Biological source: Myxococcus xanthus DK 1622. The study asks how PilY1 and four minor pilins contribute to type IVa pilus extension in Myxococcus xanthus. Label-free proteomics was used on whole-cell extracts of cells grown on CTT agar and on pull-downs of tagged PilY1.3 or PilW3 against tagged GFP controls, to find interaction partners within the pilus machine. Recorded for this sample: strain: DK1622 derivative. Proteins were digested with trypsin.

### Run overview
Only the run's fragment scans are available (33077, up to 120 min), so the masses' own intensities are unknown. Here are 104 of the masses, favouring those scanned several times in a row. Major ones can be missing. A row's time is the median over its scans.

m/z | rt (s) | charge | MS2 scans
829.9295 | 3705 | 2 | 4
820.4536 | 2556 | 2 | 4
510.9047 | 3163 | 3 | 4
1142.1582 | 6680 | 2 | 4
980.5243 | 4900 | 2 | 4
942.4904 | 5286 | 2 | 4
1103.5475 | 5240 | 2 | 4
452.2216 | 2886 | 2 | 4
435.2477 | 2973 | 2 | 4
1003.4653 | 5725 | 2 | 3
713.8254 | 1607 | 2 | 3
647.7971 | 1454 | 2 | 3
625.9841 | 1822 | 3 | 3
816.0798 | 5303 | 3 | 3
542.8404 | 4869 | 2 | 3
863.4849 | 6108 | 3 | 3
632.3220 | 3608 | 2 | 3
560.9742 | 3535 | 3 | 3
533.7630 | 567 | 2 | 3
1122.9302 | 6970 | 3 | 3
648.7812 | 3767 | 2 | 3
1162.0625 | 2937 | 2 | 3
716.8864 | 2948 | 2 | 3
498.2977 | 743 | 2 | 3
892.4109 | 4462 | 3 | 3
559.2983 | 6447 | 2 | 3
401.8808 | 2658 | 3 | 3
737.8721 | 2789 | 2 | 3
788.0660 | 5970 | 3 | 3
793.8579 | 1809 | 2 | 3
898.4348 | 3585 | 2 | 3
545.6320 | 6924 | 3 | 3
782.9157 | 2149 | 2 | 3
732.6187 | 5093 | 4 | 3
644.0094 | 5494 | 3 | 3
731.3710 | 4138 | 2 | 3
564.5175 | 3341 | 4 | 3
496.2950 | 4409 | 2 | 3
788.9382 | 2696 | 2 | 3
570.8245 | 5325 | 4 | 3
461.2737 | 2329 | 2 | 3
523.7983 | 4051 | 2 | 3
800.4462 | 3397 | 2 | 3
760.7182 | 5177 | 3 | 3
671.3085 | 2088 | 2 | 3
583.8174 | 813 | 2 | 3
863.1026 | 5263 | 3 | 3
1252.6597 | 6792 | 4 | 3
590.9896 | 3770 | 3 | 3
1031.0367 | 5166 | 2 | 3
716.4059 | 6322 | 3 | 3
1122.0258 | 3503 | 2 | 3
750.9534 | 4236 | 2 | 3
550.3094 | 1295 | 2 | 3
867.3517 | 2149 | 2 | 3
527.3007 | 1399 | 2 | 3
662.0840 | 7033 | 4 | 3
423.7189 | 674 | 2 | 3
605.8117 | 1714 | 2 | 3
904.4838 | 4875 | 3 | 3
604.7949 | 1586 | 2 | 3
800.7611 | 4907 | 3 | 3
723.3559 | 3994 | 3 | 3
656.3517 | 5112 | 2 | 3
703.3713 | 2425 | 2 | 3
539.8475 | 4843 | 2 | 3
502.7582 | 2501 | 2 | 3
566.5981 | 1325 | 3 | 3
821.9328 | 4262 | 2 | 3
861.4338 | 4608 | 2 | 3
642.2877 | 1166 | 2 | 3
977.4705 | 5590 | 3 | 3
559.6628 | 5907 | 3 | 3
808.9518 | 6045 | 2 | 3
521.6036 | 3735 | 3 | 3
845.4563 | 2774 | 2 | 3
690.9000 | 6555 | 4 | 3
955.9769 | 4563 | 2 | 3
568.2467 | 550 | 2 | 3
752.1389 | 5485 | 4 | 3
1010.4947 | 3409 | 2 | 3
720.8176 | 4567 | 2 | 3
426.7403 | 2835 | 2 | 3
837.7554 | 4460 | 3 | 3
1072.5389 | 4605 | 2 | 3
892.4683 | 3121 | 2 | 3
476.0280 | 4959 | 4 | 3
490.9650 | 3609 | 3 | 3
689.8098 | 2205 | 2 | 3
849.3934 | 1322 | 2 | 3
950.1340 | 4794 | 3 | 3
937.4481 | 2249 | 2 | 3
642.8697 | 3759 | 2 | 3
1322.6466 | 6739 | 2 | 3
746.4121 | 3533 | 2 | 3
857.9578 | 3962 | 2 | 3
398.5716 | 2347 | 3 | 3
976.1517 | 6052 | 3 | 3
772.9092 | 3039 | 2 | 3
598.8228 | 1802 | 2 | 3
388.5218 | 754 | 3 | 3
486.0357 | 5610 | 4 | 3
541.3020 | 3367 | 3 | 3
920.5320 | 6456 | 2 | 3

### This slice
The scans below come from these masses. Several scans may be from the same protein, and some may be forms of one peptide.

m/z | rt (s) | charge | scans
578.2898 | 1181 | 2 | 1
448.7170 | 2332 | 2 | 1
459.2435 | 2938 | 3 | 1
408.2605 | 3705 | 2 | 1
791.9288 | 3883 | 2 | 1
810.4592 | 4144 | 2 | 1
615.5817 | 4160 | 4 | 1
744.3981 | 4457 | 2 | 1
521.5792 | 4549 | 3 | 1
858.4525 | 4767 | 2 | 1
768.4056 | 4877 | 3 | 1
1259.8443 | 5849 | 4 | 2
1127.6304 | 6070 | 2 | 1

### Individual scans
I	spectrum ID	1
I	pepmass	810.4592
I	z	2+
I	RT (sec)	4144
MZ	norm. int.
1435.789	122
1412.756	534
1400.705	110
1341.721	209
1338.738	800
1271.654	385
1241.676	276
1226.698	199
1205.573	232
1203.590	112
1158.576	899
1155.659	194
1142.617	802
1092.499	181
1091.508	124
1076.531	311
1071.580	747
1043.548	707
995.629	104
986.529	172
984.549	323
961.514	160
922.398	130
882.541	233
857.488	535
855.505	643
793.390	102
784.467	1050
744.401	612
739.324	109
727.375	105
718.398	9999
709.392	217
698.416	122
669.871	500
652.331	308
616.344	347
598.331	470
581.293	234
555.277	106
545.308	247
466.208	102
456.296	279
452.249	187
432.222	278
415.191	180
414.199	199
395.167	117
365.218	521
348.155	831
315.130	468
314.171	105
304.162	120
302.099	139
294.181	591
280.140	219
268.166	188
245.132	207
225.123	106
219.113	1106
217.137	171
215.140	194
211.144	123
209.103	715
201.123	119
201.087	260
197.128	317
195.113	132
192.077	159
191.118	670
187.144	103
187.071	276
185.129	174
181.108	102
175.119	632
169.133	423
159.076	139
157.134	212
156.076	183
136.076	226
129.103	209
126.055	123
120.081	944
Leading candidate: ALPPVASEAPVASALAR (firm)
Protein: Non-ribosomal peptide synthetase (MXAN_4296, Q1D4F2)
Peak assignments:
ion	m/z
a2	157.134
int AS	159.076
int PV-CO	169.133
y1	175.119
b2	185.129
int PP	195.113
int PV	197.128
int EA	201.087
int LP	211.144
int PVA	268.166
int PPV	294.181
int PPVA	365.218
int PPVAS	452.249
int PVASEA	555.277
int PPVASE	581.293
y14++	669.871
y15-H2O++	709.392
y15++	718.398
y8	784.467
y9	855.505
y10	984.549
y11	1071.580
y12	1142.617
y13	1241.676
y14	1338.738
y15	1435.789

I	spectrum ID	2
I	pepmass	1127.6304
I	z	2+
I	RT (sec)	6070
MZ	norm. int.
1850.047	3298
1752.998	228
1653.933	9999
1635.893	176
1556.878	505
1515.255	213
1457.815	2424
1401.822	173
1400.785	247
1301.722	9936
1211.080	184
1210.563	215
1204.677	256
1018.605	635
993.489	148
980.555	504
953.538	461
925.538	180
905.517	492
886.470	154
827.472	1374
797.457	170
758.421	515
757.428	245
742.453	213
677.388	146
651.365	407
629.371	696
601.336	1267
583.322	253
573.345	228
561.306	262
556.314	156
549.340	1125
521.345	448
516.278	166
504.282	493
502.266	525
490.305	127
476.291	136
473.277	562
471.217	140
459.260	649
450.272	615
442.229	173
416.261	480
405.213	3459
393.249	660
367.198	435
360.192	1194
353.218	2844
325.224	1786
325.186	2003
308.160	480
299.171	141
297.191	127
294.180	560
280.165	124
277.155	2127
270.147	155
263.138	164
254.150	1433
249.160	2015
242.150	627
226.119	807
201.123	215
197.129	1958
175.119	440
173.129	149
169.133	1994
Leading candidate: YLQPVPVGVPGELYIGGVGLAR (firm)
Protein: Non-ribosomal peptide synthetase (MXAN_4296, Q1D4F2)
Peak assignments:
ion	m/z
int PV-CO	169.133
y1	175.119
int PV	197.129
int QP	226.119
int LQ	242.150
a2	249.160
int PVG	254.150
b2	277.155
int PVP	294.180
int QPV	325.186
int VPVG	353.218
int PVPV	393.249
b3	405.213
y4	416.261
int PVPVG	450.272
b4	502.266
int PVPVGV	549.340
b5-H2O	583.322
b5	601.336
y7	629.371
y13++	651.365
y8	742.453
b7	797.457
y17++	827.472
y9	905.517
y19++	925.538
b9	953.538
y20-H2O++	980.555
y10	1018.605
y12	1204.677
y13	1301.722
y14	1400.785
y15	1457.815
y16	1556.878
y17	1653.933
y18	1752.998
y19	1850.047

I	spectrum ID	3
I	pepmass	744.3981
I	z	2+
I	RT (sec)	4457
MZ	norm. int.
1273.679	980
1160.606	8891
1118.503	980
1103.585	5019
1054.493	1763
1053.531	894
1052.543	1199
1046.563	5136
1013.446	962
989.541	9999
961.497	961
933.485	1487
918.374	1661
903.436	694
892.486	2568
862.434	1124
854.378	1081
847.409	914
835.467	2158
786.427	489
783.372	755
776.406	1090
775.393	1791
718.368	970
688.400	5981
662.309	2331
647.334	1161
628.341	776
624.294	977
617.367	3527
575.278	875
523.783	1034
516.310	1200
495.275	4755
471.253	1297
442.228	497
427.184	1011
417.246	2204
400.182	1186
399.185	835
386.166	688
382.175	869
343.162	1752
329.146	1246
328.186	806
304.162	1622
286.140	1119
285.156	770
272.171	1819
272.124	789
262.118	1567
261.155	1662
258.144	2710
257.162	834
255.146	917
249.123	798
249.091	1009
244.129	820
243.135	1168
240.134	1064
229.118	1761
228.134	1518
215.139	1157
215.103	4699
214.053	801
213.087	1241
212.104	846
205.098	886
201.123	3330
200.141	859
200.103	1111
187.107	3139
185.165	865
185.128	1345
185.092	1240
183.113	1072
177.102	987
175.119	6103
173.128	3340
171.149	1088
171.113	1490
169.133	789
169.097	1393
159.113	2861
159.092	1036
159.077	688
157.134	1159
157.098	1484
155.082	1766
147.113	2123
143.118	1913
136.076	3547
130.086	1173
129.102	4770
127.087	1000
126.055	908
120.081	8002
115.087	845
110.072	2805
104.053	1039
Leading candidate: VDLGGGPGFATVLER (firm)
Protein: Non-ribosomal peptide synthetase (MXAN_4296, Q1D4F2)
Peak assignments:
ion	m/z
imm(F)	120.081
int GP-CO	127.087
int LG-CO	143.118
int GP	155.082
int LG	171.113
int TV-CO	173.128
y1	175.119
int GF-CO	177.102
int TV-H2O	183.113
a2	187.107
int TV	201.123
int GF	205.098
int GGP	212.104
b2	215.103
int LE-CO	215.139
int LGG	228.134
int LE	243.135
int LGGG	285.156
int DLG	286.140
y2	304.162
b3	328.186
y3	417.246
b5	442.228
y9++	495.275
y4	516.310
y10++	523.783
y5	617.367
y13-H2O++	628.341
y6	688.400
y7	835.467
y8	892.486
y9	989.541
y10	1046.563
b12-H2O	1053.531
y11	1103.585
y12	1160.606
y13	1273.679
Likely also present: LDNLASC[Carbamidomethyl]HASLSALLSSSEPR, charge 3, m/z 743.37; its peaks: b2 229.118, y2 272.171, b3 343.162, y5 575.278, y6 662.309, y7 775.393

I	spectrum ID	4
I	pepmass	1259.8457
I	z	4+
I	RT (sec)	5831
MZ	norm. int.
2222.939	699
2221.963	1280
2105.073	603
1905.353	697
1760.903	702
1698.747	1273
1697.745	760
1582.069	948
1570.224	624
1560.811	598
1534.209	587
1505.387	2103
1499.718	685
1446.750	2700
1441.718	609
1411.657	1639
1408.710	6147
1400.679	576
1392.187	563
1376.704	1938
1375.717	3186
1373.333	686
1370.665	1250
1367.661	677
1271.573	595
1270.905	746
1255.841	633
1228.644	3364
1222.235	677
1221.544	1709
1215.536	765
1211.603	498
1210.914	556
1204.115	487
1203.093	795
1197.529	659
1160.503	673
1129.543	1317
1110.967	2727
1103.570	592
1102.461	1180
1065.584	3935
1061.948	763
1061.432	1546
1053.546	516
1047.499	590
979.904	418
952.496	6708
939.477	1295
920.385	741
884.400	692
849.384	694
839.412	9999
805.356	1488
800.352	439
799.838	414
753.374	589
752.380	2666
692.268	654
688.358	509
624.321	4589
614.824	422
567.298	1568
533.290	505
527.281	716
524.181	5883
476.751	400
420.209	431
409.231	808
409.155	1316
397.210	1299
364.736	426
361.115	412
Leading candidate: no reliable match

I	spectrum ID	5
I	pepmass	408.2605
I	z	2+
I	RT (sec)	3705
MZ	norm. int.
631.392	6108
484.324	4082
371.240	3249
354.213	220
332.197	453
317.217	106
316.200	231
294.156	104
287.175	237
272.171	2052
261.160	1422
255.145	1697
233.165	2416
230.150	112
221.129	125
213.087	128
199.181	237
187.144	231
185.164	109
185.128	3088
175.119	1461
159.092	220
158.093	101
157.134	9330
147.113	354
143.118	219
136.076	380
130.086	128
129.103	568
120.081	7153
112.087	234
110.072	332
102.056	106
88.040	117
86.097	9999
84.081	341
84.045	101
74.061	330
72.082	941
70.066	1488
Leading candidate: ALFLVPR (firm)
Protein: Non-ribosomal peptide synthetase (MXAN_4296, Q1D4F2)
Peak assignments:
ion	m/z
imm(P)	70.066
imm(V)	72.082
imm(L/I)	86.097
imm(R-NH3)	112.087
imm(F)	120.081
a2	157.134
y1-NH3	158.093
y1	175.119
b2	185.128
int LF-CO	233.165
y2-NH3	255.145
int LF	261.160
y2	272.171
y5++	316.200
b3	332.197
y3-NH3	354.213
y3	371.240
y4	484.324
y5	631.392

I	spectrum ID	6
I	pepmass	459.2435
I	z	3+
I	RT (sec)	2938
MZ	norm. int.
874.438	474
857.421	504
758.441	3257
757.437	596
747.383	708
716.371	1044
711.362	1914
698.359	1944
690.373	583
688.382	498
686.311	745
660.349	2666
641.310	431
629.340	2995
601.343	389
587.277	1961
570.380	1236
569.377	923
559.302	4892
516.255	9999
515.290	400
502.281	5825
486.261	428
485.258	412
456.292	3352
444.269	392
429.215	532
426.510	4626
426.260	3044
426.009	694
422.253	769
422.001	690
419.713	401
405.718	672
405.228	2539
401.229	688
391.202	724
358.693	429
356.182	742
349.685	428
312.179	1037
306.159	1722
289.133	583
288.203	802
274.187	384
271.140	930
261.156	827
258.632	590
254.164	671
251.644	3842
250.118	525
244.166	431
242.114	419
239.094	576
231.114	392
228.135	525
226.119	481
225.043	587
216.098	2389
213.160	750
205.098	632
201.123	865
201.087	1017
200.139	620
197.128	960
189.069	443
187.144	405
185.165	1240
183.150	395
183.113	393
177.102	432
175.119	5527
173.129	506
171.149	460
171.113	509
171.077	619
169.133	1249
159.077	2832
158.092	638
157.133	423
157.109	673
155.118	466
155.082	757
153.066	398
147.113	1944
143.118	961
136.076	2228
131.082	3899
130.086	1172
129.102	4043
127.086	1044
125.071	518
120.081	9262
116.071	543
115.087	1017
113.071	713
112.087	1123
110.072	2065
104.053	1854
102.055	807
Leading candidate: RPFDLSTGPVMR (firm)
Protein: Non-ribosomal peptide synthetase (MXAN_4296, Q1D4F2)
Peak assignments:
ion	m/z
imm(M)	104.053
imm(R-NH3)	112.087
imm(F)	120.081
int GP-CO	127.086
int TG-CO	131.082
int GP	155.082
y1-H2O	157.109
y1-NH3	158.092
int TG	159.077
int PV-CO	169.133
int LS-CO	173.129
y1	175.119
int LS-H2O	183.113
int PV	197.128
int LS	201.123
int VM	231.114
b4-NH3++	250.118
y4++	251.644
b2	254.164
b4++	258.632
y2-NH3	289.133
y2	306.159
b6-H2O++	349.685
b6++	358.693
b3	401.229
y3	405.228
b8-NH3++	429.215
y4-NH3	485.258
y4	502.281
b4	516.255
y5	559.302
a5	601.343
b5	629.340
y6	660.349
a6	688.382
b6-H2O	698.359
b6	716.371
y7	747.383
b8-NH3	857.421
b8	874.438

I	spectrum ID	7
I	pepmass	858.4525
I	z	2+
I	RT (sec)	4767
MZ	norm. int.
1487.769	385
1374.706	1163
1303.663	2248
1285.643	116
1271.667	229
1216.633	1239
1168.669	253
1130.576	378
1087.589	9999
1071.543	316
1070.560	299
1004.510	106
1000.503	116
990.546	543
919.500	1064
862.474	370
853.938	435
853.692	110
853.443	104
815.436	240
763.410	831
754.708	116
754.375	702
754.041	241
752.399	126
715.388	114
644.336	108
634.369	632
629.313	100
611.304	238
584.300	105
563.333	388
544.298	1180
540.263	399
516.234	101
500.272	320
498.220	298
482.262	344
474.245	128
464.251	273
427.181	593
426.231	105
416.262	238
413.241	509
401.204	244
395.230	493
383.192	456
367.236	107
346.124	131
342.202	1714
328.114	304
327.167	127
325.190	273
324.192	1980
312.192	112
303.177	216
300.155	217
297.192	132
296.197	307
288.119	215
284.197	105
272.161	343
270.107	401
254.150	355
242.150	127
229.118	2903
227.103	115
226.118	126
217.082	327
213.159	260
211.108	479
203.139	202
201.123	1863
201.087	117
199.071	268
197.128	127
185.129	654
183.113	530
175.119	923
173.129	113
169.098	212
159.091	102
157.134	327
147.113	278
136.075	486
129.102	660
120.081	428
Leading candidate: EVLASEPAGVEAFLQR (firm)
Protein: Non-ribosomal peptide synthetase (MXAN_4296, Q1D4F2)
Peak assignments:
ion	m/z
imm(F)	120.081
int LA-CO	157.134
int PA	169.098
y1	175.119
int LA	185.129
int SE-H2O	199.071
int EA	201.087
a2	201.123
b2-H2O	211.108
int VL	213.159
int SE	217.082
int PAG	226.118
int EP	227.103
b2	229.118
int LQ	242.150
int LAS-H2O	254.150
int ASE-H2O	270.107
int LAS	272.161
int VLA	284.197
int ASE	288.119
int VEA	300.155
y2	303.177
b3-H2O	324.192
b3	342.202
b4-H2O	395.230
int LASE	401.204
b4	413.241
y3	416.262
b5-H2O	482.262
b5	500.272
y10++	544.298
y4	563.333
b6-H2O	611.304
b6	629.313
y5	634.369
y6	763.410
y7	862.474
y8	919.500
y9	990.546
y10-NH3	1070.560
y10	1087.589
y11	1216.633
y12-H2O	1285.643
y12	1303.663
y13	1374.706

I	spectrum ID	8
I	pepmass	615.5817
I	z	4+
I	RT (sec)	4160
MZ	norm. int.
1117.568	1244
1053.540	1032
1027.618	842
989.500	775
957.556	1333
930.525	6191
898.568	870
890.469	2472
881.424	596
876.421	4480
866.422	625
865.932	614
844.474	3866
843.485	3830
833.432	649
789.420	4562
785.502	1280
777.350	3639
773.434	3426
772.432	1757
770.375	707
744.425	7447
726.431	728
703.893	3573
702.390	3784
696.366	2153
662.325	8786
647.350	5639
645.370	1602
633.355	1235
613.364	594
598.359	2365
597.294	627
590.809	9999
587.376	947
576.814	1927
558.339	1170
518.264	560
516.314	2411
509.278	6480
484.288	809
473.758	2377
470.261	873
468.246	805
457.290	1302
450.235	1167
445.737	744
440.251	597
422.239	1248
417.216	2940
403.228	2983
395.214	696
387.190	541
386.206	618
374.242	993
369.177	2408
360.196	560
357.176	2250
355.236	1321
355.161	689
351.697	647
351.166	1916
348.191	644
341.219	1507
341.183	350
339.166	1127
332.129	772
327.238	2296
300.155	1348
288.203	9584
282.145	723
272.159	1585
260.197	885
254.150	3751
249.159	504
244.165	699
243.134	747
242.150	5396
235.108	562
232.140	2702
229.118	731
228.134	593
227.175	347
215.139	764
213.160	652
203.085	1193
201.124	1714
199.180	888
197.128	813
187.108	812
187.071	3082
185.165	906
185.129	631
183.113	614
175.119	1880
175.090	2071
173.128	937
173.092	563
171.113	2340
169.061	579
Leading candidate: RDVLPDHLAYILYTSGSTGRPK (firm)
Protein: Non-ribosomal peptide synthetase (MXAN_4296, Q1D4F2)
Peak assignments:
ion	m/z
y2	244.165
int LAY	348.191
y7++	351.697
y8-H2O++	386.206
y8++	395.214
b7++	417.216
y9++	445.737
y4	457.290
b8++	473.758
b4	484.288
b9++	509.278
y10-H2O++	518.264
y5	558.339
b10++	590.809
y6	645.370
b11++	647.350
b6	696.366
y7	702.390
b12++	703.893
y8	789.420
b7	833.432
y9	890.469
y10	1053.540

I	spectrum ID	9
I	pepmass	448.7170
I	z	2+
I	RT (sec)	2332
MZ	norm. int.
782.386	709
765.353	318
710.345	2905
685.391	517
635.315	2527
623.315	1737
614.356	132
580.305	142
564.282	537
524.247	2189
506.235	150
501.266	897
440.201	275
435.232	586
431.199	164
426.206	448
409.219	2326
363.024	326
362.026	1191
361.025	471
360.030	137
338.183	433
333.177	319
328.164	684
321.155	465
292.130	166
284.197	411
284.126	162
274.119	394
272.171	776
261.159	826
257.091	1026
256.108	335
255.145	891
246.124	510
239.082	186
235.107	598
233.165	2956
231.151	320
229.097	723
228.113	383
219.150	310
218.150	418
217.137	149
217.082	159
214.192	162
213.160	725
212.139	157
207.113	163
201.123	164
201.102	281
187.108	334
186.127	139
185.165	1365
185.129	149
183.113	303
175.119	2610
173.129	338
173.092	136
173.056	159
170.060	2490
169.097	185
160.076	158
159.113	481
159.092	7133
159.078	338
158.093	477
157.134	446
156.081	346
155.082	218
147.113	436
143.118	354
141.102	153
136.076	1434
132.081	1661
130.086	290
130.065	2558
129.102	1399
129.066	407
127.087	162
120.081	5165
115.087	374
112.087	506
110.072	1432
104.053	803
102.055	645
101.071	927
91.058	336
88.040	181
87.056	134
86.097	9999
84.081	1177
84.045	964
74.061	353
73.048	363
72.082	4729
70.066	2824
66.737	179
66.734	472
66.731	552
Leading candidate: WSVDAYR (firm)
Protein: Non-ribosomal peptide synthetase (MXAN_4296, Q1D4F2)
Peak assignments:
ion	m/z
imm(V)	72.082
imm(D)	88.040
imm(R-NH3)	112.087
imm(Y)	136.076
y1-NH3	158.093
imm(W)	159.092
y1	175.119
a2	246.124
b2-H2O	256.108
b2	274.119
y2-NH3	321.155
y2	338.183
y3	409.219
precursor-NH3++	440.201
y4-H2O	506.235
y4	524.247
y5	623.315
y6	710.345
Likely also present: LFAEYPR, charge 2, m/z 448.24; its peaks: b2 261.159, y2 272.171, y3 435.232, y4 564.282, y5 635.315, y6 782.386

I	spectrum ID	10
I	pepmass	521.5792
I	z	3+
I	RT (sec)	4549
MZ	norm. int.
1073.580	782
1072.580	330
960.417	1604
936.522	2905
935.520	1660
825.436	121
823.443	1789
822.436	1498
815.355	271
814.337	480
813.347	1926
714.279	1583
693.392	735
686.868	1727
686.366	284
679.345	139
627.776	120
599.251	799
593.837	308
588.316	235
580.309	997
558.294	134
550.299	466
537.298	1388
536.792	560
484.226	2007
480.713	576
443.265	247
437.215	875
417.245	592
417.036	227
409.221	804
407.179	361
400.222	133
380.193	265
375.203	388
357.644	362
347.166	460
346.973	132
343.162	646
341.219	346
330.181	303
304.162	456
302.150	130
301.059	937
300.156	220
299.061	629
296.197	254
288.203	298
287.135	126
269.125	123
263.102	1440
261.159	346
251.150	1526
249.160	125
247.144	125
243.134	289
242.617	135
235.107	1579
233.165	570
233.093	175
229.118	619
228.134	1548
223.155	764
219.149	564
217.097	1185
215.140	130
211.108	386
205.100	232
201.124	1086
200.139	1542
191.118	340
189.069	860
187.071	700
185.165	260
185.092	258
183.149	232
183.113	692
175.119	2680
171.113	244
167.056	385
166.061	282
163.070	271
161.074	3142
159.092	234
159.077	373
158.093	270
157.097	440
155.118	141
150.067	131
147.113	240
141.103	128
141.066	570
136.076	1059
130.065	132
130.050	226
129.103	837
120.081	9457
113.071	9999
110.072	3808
Leading candidate: FDLNLFVDDHGDR (firm)
Protein: Non-ribosomal peptide synthetase (MXAN_4296, Q1D4F2)
Peak assignments:
ion	m/z
imm(H)	110.072
imm(F)	120.081
y1-NH3	158.093
y1	175.119
a2	235.107
y4++	242.617
b2	263.102
int LNL	341.219
int DLN	343.162
y3	347.166
y6++	357.644
int NLF	375.203
y7++	407.179
y8++	480.713
y4	484.226
y5	599.251
y6	714.279
y7	813.347
y8	960.417
Likely also present: GMGELHLEIYIER, charge 3, m/z 520.60; its peaks: b2 189.069, y2 304.162, y3 417.245, y4 580.309, y5 693.392, y6 822.436, y7 935.520, y8 1072.580

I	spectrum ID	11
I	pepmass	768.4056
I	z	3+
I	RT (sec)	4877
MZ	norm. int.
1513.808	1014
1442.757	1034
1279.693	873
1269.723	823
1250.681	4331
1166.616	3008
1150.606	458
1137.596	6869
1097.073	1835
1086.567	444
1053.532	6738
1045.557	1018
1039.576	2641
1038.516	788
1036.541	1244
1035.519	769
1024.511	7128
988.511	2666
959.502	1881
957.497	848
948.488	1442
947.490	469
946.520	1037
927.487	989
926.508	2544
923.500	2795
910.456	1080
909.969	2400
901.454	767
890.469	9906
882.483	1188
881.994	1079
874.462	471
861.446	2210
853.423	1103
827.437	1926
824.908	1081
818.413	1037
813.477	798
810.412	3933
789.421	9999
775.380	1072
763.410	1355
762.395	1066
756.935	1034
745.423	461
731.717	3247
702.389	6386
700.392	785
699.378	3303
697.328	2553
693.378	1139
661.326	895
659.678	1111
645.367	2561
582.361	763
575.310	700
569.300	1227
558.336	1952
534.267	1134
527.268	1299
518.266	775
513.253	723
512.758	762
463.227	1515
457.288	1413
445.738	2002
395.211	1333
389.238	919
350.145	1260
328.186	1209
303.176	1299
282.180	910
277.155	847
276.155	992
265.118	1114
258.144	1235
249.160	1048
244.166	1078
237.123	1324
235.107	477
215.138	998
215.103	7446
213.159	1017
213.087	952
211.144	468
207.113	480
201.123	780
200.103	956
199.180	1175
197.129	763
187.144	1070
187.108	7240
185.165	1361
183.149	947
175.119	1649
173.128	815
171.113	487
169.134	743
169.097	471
Relative to scan 8, this peptide measures about 156.10 Da lighter. Shared peaks include that scan's y5, y6, y7, y8, y8++, y9, y9++ and y10. Shifted by that mass, divided by the ion's charge: that scan's b4 to 328.186 (b3 here), b10++ to 512.758 (b9++ here), b11++ to 569.300 (b10++ here).
Leading candidate: DVLPDHLAYILYTSGSTGRPK (firm)
Protein: Non-ribosomal peptide synthetase (MXAN_4296, Q1D4F2)
Peak assignments:
ion	m/z
int LP-CO	183.149
int VL-CO	185.165
a2	187.108
int AY-CO	207.113
int LP	211.144
int PD	213.087
int VL	213.159
b2	215.103
int AY	235.107
int YT-CO	237.123
y2	244.166
int YI-CO	249.160
int YT	265.118
int YI	277.155
b3	328.186
int PDH	350.145
y8++	395.211
y9++	445.738
y4	457.288
int LPDH	463.227
b9++	512.758
y10-H2O++	518.266
y10++	527.268
int PDHLA	534.267
y5	558.336
b10++	569.300
y6	645.367
int PDHLAY	697.328
y7	702.389
precursor-H2O+++	762.395
y8	789.421
b8	861.446
y16++	882.483
y9	890.469
y18++	988.511
b9	1024.511
y10-H2O	1035.519
y19-NH3++	1036.541
y10	1053.532
b10	1137.596
y11	1166.616
b11	1250.681
y12	1279.693
y13	1442.757
y14	1513.808

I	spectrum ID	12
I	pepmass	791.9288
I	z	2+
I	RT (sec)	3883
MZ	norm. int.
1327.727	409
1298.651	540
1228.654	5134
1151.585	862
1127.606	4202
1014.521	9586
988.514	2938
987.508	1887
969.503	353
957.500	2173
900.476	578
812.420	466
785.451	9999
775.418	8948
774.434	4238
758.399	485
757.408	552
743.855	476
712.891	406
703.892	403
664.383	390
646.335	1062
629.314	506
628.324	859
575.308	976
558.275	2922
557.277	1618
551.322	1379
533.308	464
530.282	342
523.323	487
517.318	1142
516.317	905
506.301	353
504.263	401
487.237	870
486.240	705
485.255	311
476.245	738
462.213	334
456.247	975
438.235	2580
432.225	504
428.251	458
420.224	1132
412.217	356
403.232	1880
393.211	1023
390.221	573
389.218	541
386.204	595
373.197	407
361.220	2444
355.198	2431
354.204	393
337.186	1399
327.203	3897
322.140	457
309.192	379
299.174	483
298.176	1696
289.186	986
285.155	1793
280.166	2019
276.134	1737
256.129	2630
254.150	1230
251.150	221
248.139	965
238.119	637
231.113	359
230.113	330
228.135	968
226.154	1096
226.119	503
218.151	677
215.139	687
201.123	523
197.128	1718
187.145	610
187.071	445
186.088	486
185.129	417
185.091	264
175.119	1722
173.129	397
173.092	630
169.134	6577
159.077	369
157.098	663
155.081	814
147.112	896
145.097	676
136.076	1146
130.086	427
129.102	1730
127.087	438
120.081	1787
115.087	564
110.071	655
Leading candidate: TGPVTIGGDPLVDSVR (firm)
Protein: Non-ribosomal peptide synthetase (MXAN_4296, Q1D4F2)
Peak assignments:
ion	m/z
b2	159.077
y1	175.119
a3	228.135
b3-H2O	238.119
int GPV	254.150
b3	256.129
int PVT-H2O	280.166
int PVT	298.176
a4	327.203
b4-H2O	337.186
b4	355.198
y3	361.220
a5	428.251
b5-H2O	438.235
b5	456.247
y4	476.245
b6-H2O	551.322
y14-H2O++	703.892
y14++	712.891
y7	785.451
y8	900.476
y9	957.500
y10	1014.521
y11	1127.606
y12	1228.654
y13	1327.727

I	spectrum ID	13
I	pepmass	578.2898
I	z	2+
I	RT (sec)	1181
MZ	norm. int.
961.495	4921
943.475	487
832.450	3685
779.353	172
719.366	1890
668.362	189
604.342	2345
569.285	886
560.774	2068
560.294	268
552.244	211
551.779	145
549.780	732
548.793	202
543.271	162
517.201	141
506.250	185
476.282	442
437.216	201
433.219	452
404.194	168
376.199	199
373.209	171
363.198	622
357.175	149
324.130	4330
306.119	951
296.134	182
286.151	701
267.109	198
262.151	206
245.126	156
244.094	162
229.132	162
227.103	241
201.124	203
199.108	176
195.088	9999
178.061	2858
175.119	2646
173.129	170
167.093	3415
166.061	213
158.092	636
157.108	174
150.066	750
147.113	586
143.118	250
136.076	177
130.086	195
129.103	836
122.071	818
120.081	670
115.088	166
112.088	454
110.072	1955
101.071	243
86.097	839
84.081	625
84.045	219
Leading candidate: GHEIDQLTSR (firm)
Protein: Non-ribosomal peptide synthetase (MXAN_4296, Q1D4F2)
Peak assignments:
ion	m/z
imm(E-H2O)	84.045
imm(L/I)	86.097
imm(Q)	101.071
imm(H)	110.072
imm(R-NH3)	112.088
y1-H2O	157.108
y1-NH3	158.092
a2	167.093
y1	175.119
b2	195.088
int DQ	244.094
y2-NH3	245.126
y2	262.151
int HE	267.109
a3	296.134
b3-H2O	306.119
b3	324.130
int IDQ	357.175
y3	363.198
b4	437.216
y4	476.282
y9++	549.780
b5	552.244
precursor-H2O++	569.285
y5	604.342
y6	719.366
y7	832.450
y8-H2O	943.475
y8	961.495

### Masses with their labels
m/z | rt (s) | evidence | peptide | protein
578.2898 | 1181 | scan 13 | GHEIDQLTSR | Non-ribosomal peptide synthetase (Q1D4F2)
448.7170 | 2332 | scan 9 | WSVDAYR | Non-ribosomal peptide synthetase (Q1D4F2)
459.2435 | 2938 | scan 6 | RPFDLSTGPVMR | Non-ribosomal peptide synthetase (Q1D4F2)
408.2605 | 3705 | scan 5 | ALFLVPR | Non-ribosomal peptide synthetase (Q1D4F2)
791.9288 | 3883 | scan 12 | TGPVTIGGDPLVDSVR | Non-ribosomal peptide synthetase (Q1D4F2)
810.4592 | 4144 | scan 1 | ALPPVASEAPVASALAR | Non-ribosomal peptide synthetase (Q1D4F2)
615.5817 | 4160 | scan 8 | RDVLPDHLAYILYTSGSTGRPK | Non-ribosomal peptide synthetase (Q1D4F2)
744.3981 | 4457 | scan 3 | VDLGGGPGFATVLER | Non-ribosomal peptide synthetase (Q1D4F2)
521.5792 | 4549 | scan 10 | FDLNLFVDDHGDR | Non-ribosomal peptide synthetase (Q1D4F2)
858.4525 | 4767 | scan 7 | EVLASEPAGVEAFLQR | Non-ribosomal peptide synthetase (Q1D4F2)
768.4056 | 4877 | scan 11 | DVLPDHLAYILYTSGSTGRPK | Non-ribosomal peptide synthetase (Q1D4F2)
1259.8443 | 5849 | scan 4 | unknown | -
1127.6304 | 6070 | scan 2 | YLQPVPVGVPGELYIGGVGLAR | Non-ribosomal peptide synthetase (Q1D4F2)

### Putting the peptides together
- Scans 1, 2, 3, 5, 6, 7, 8, 9, 10, 11, 12 and 13: 12 peptides of Non-ribosomal peptide synthetase (MXAN_4296, Q1D4F2). These scans cover residues 156-171, 175-186, 368-382, 450-462, 669-690, 705-711, 742-758, 864-885, 1029-1045 and 1352-1367 of its 1435 residues.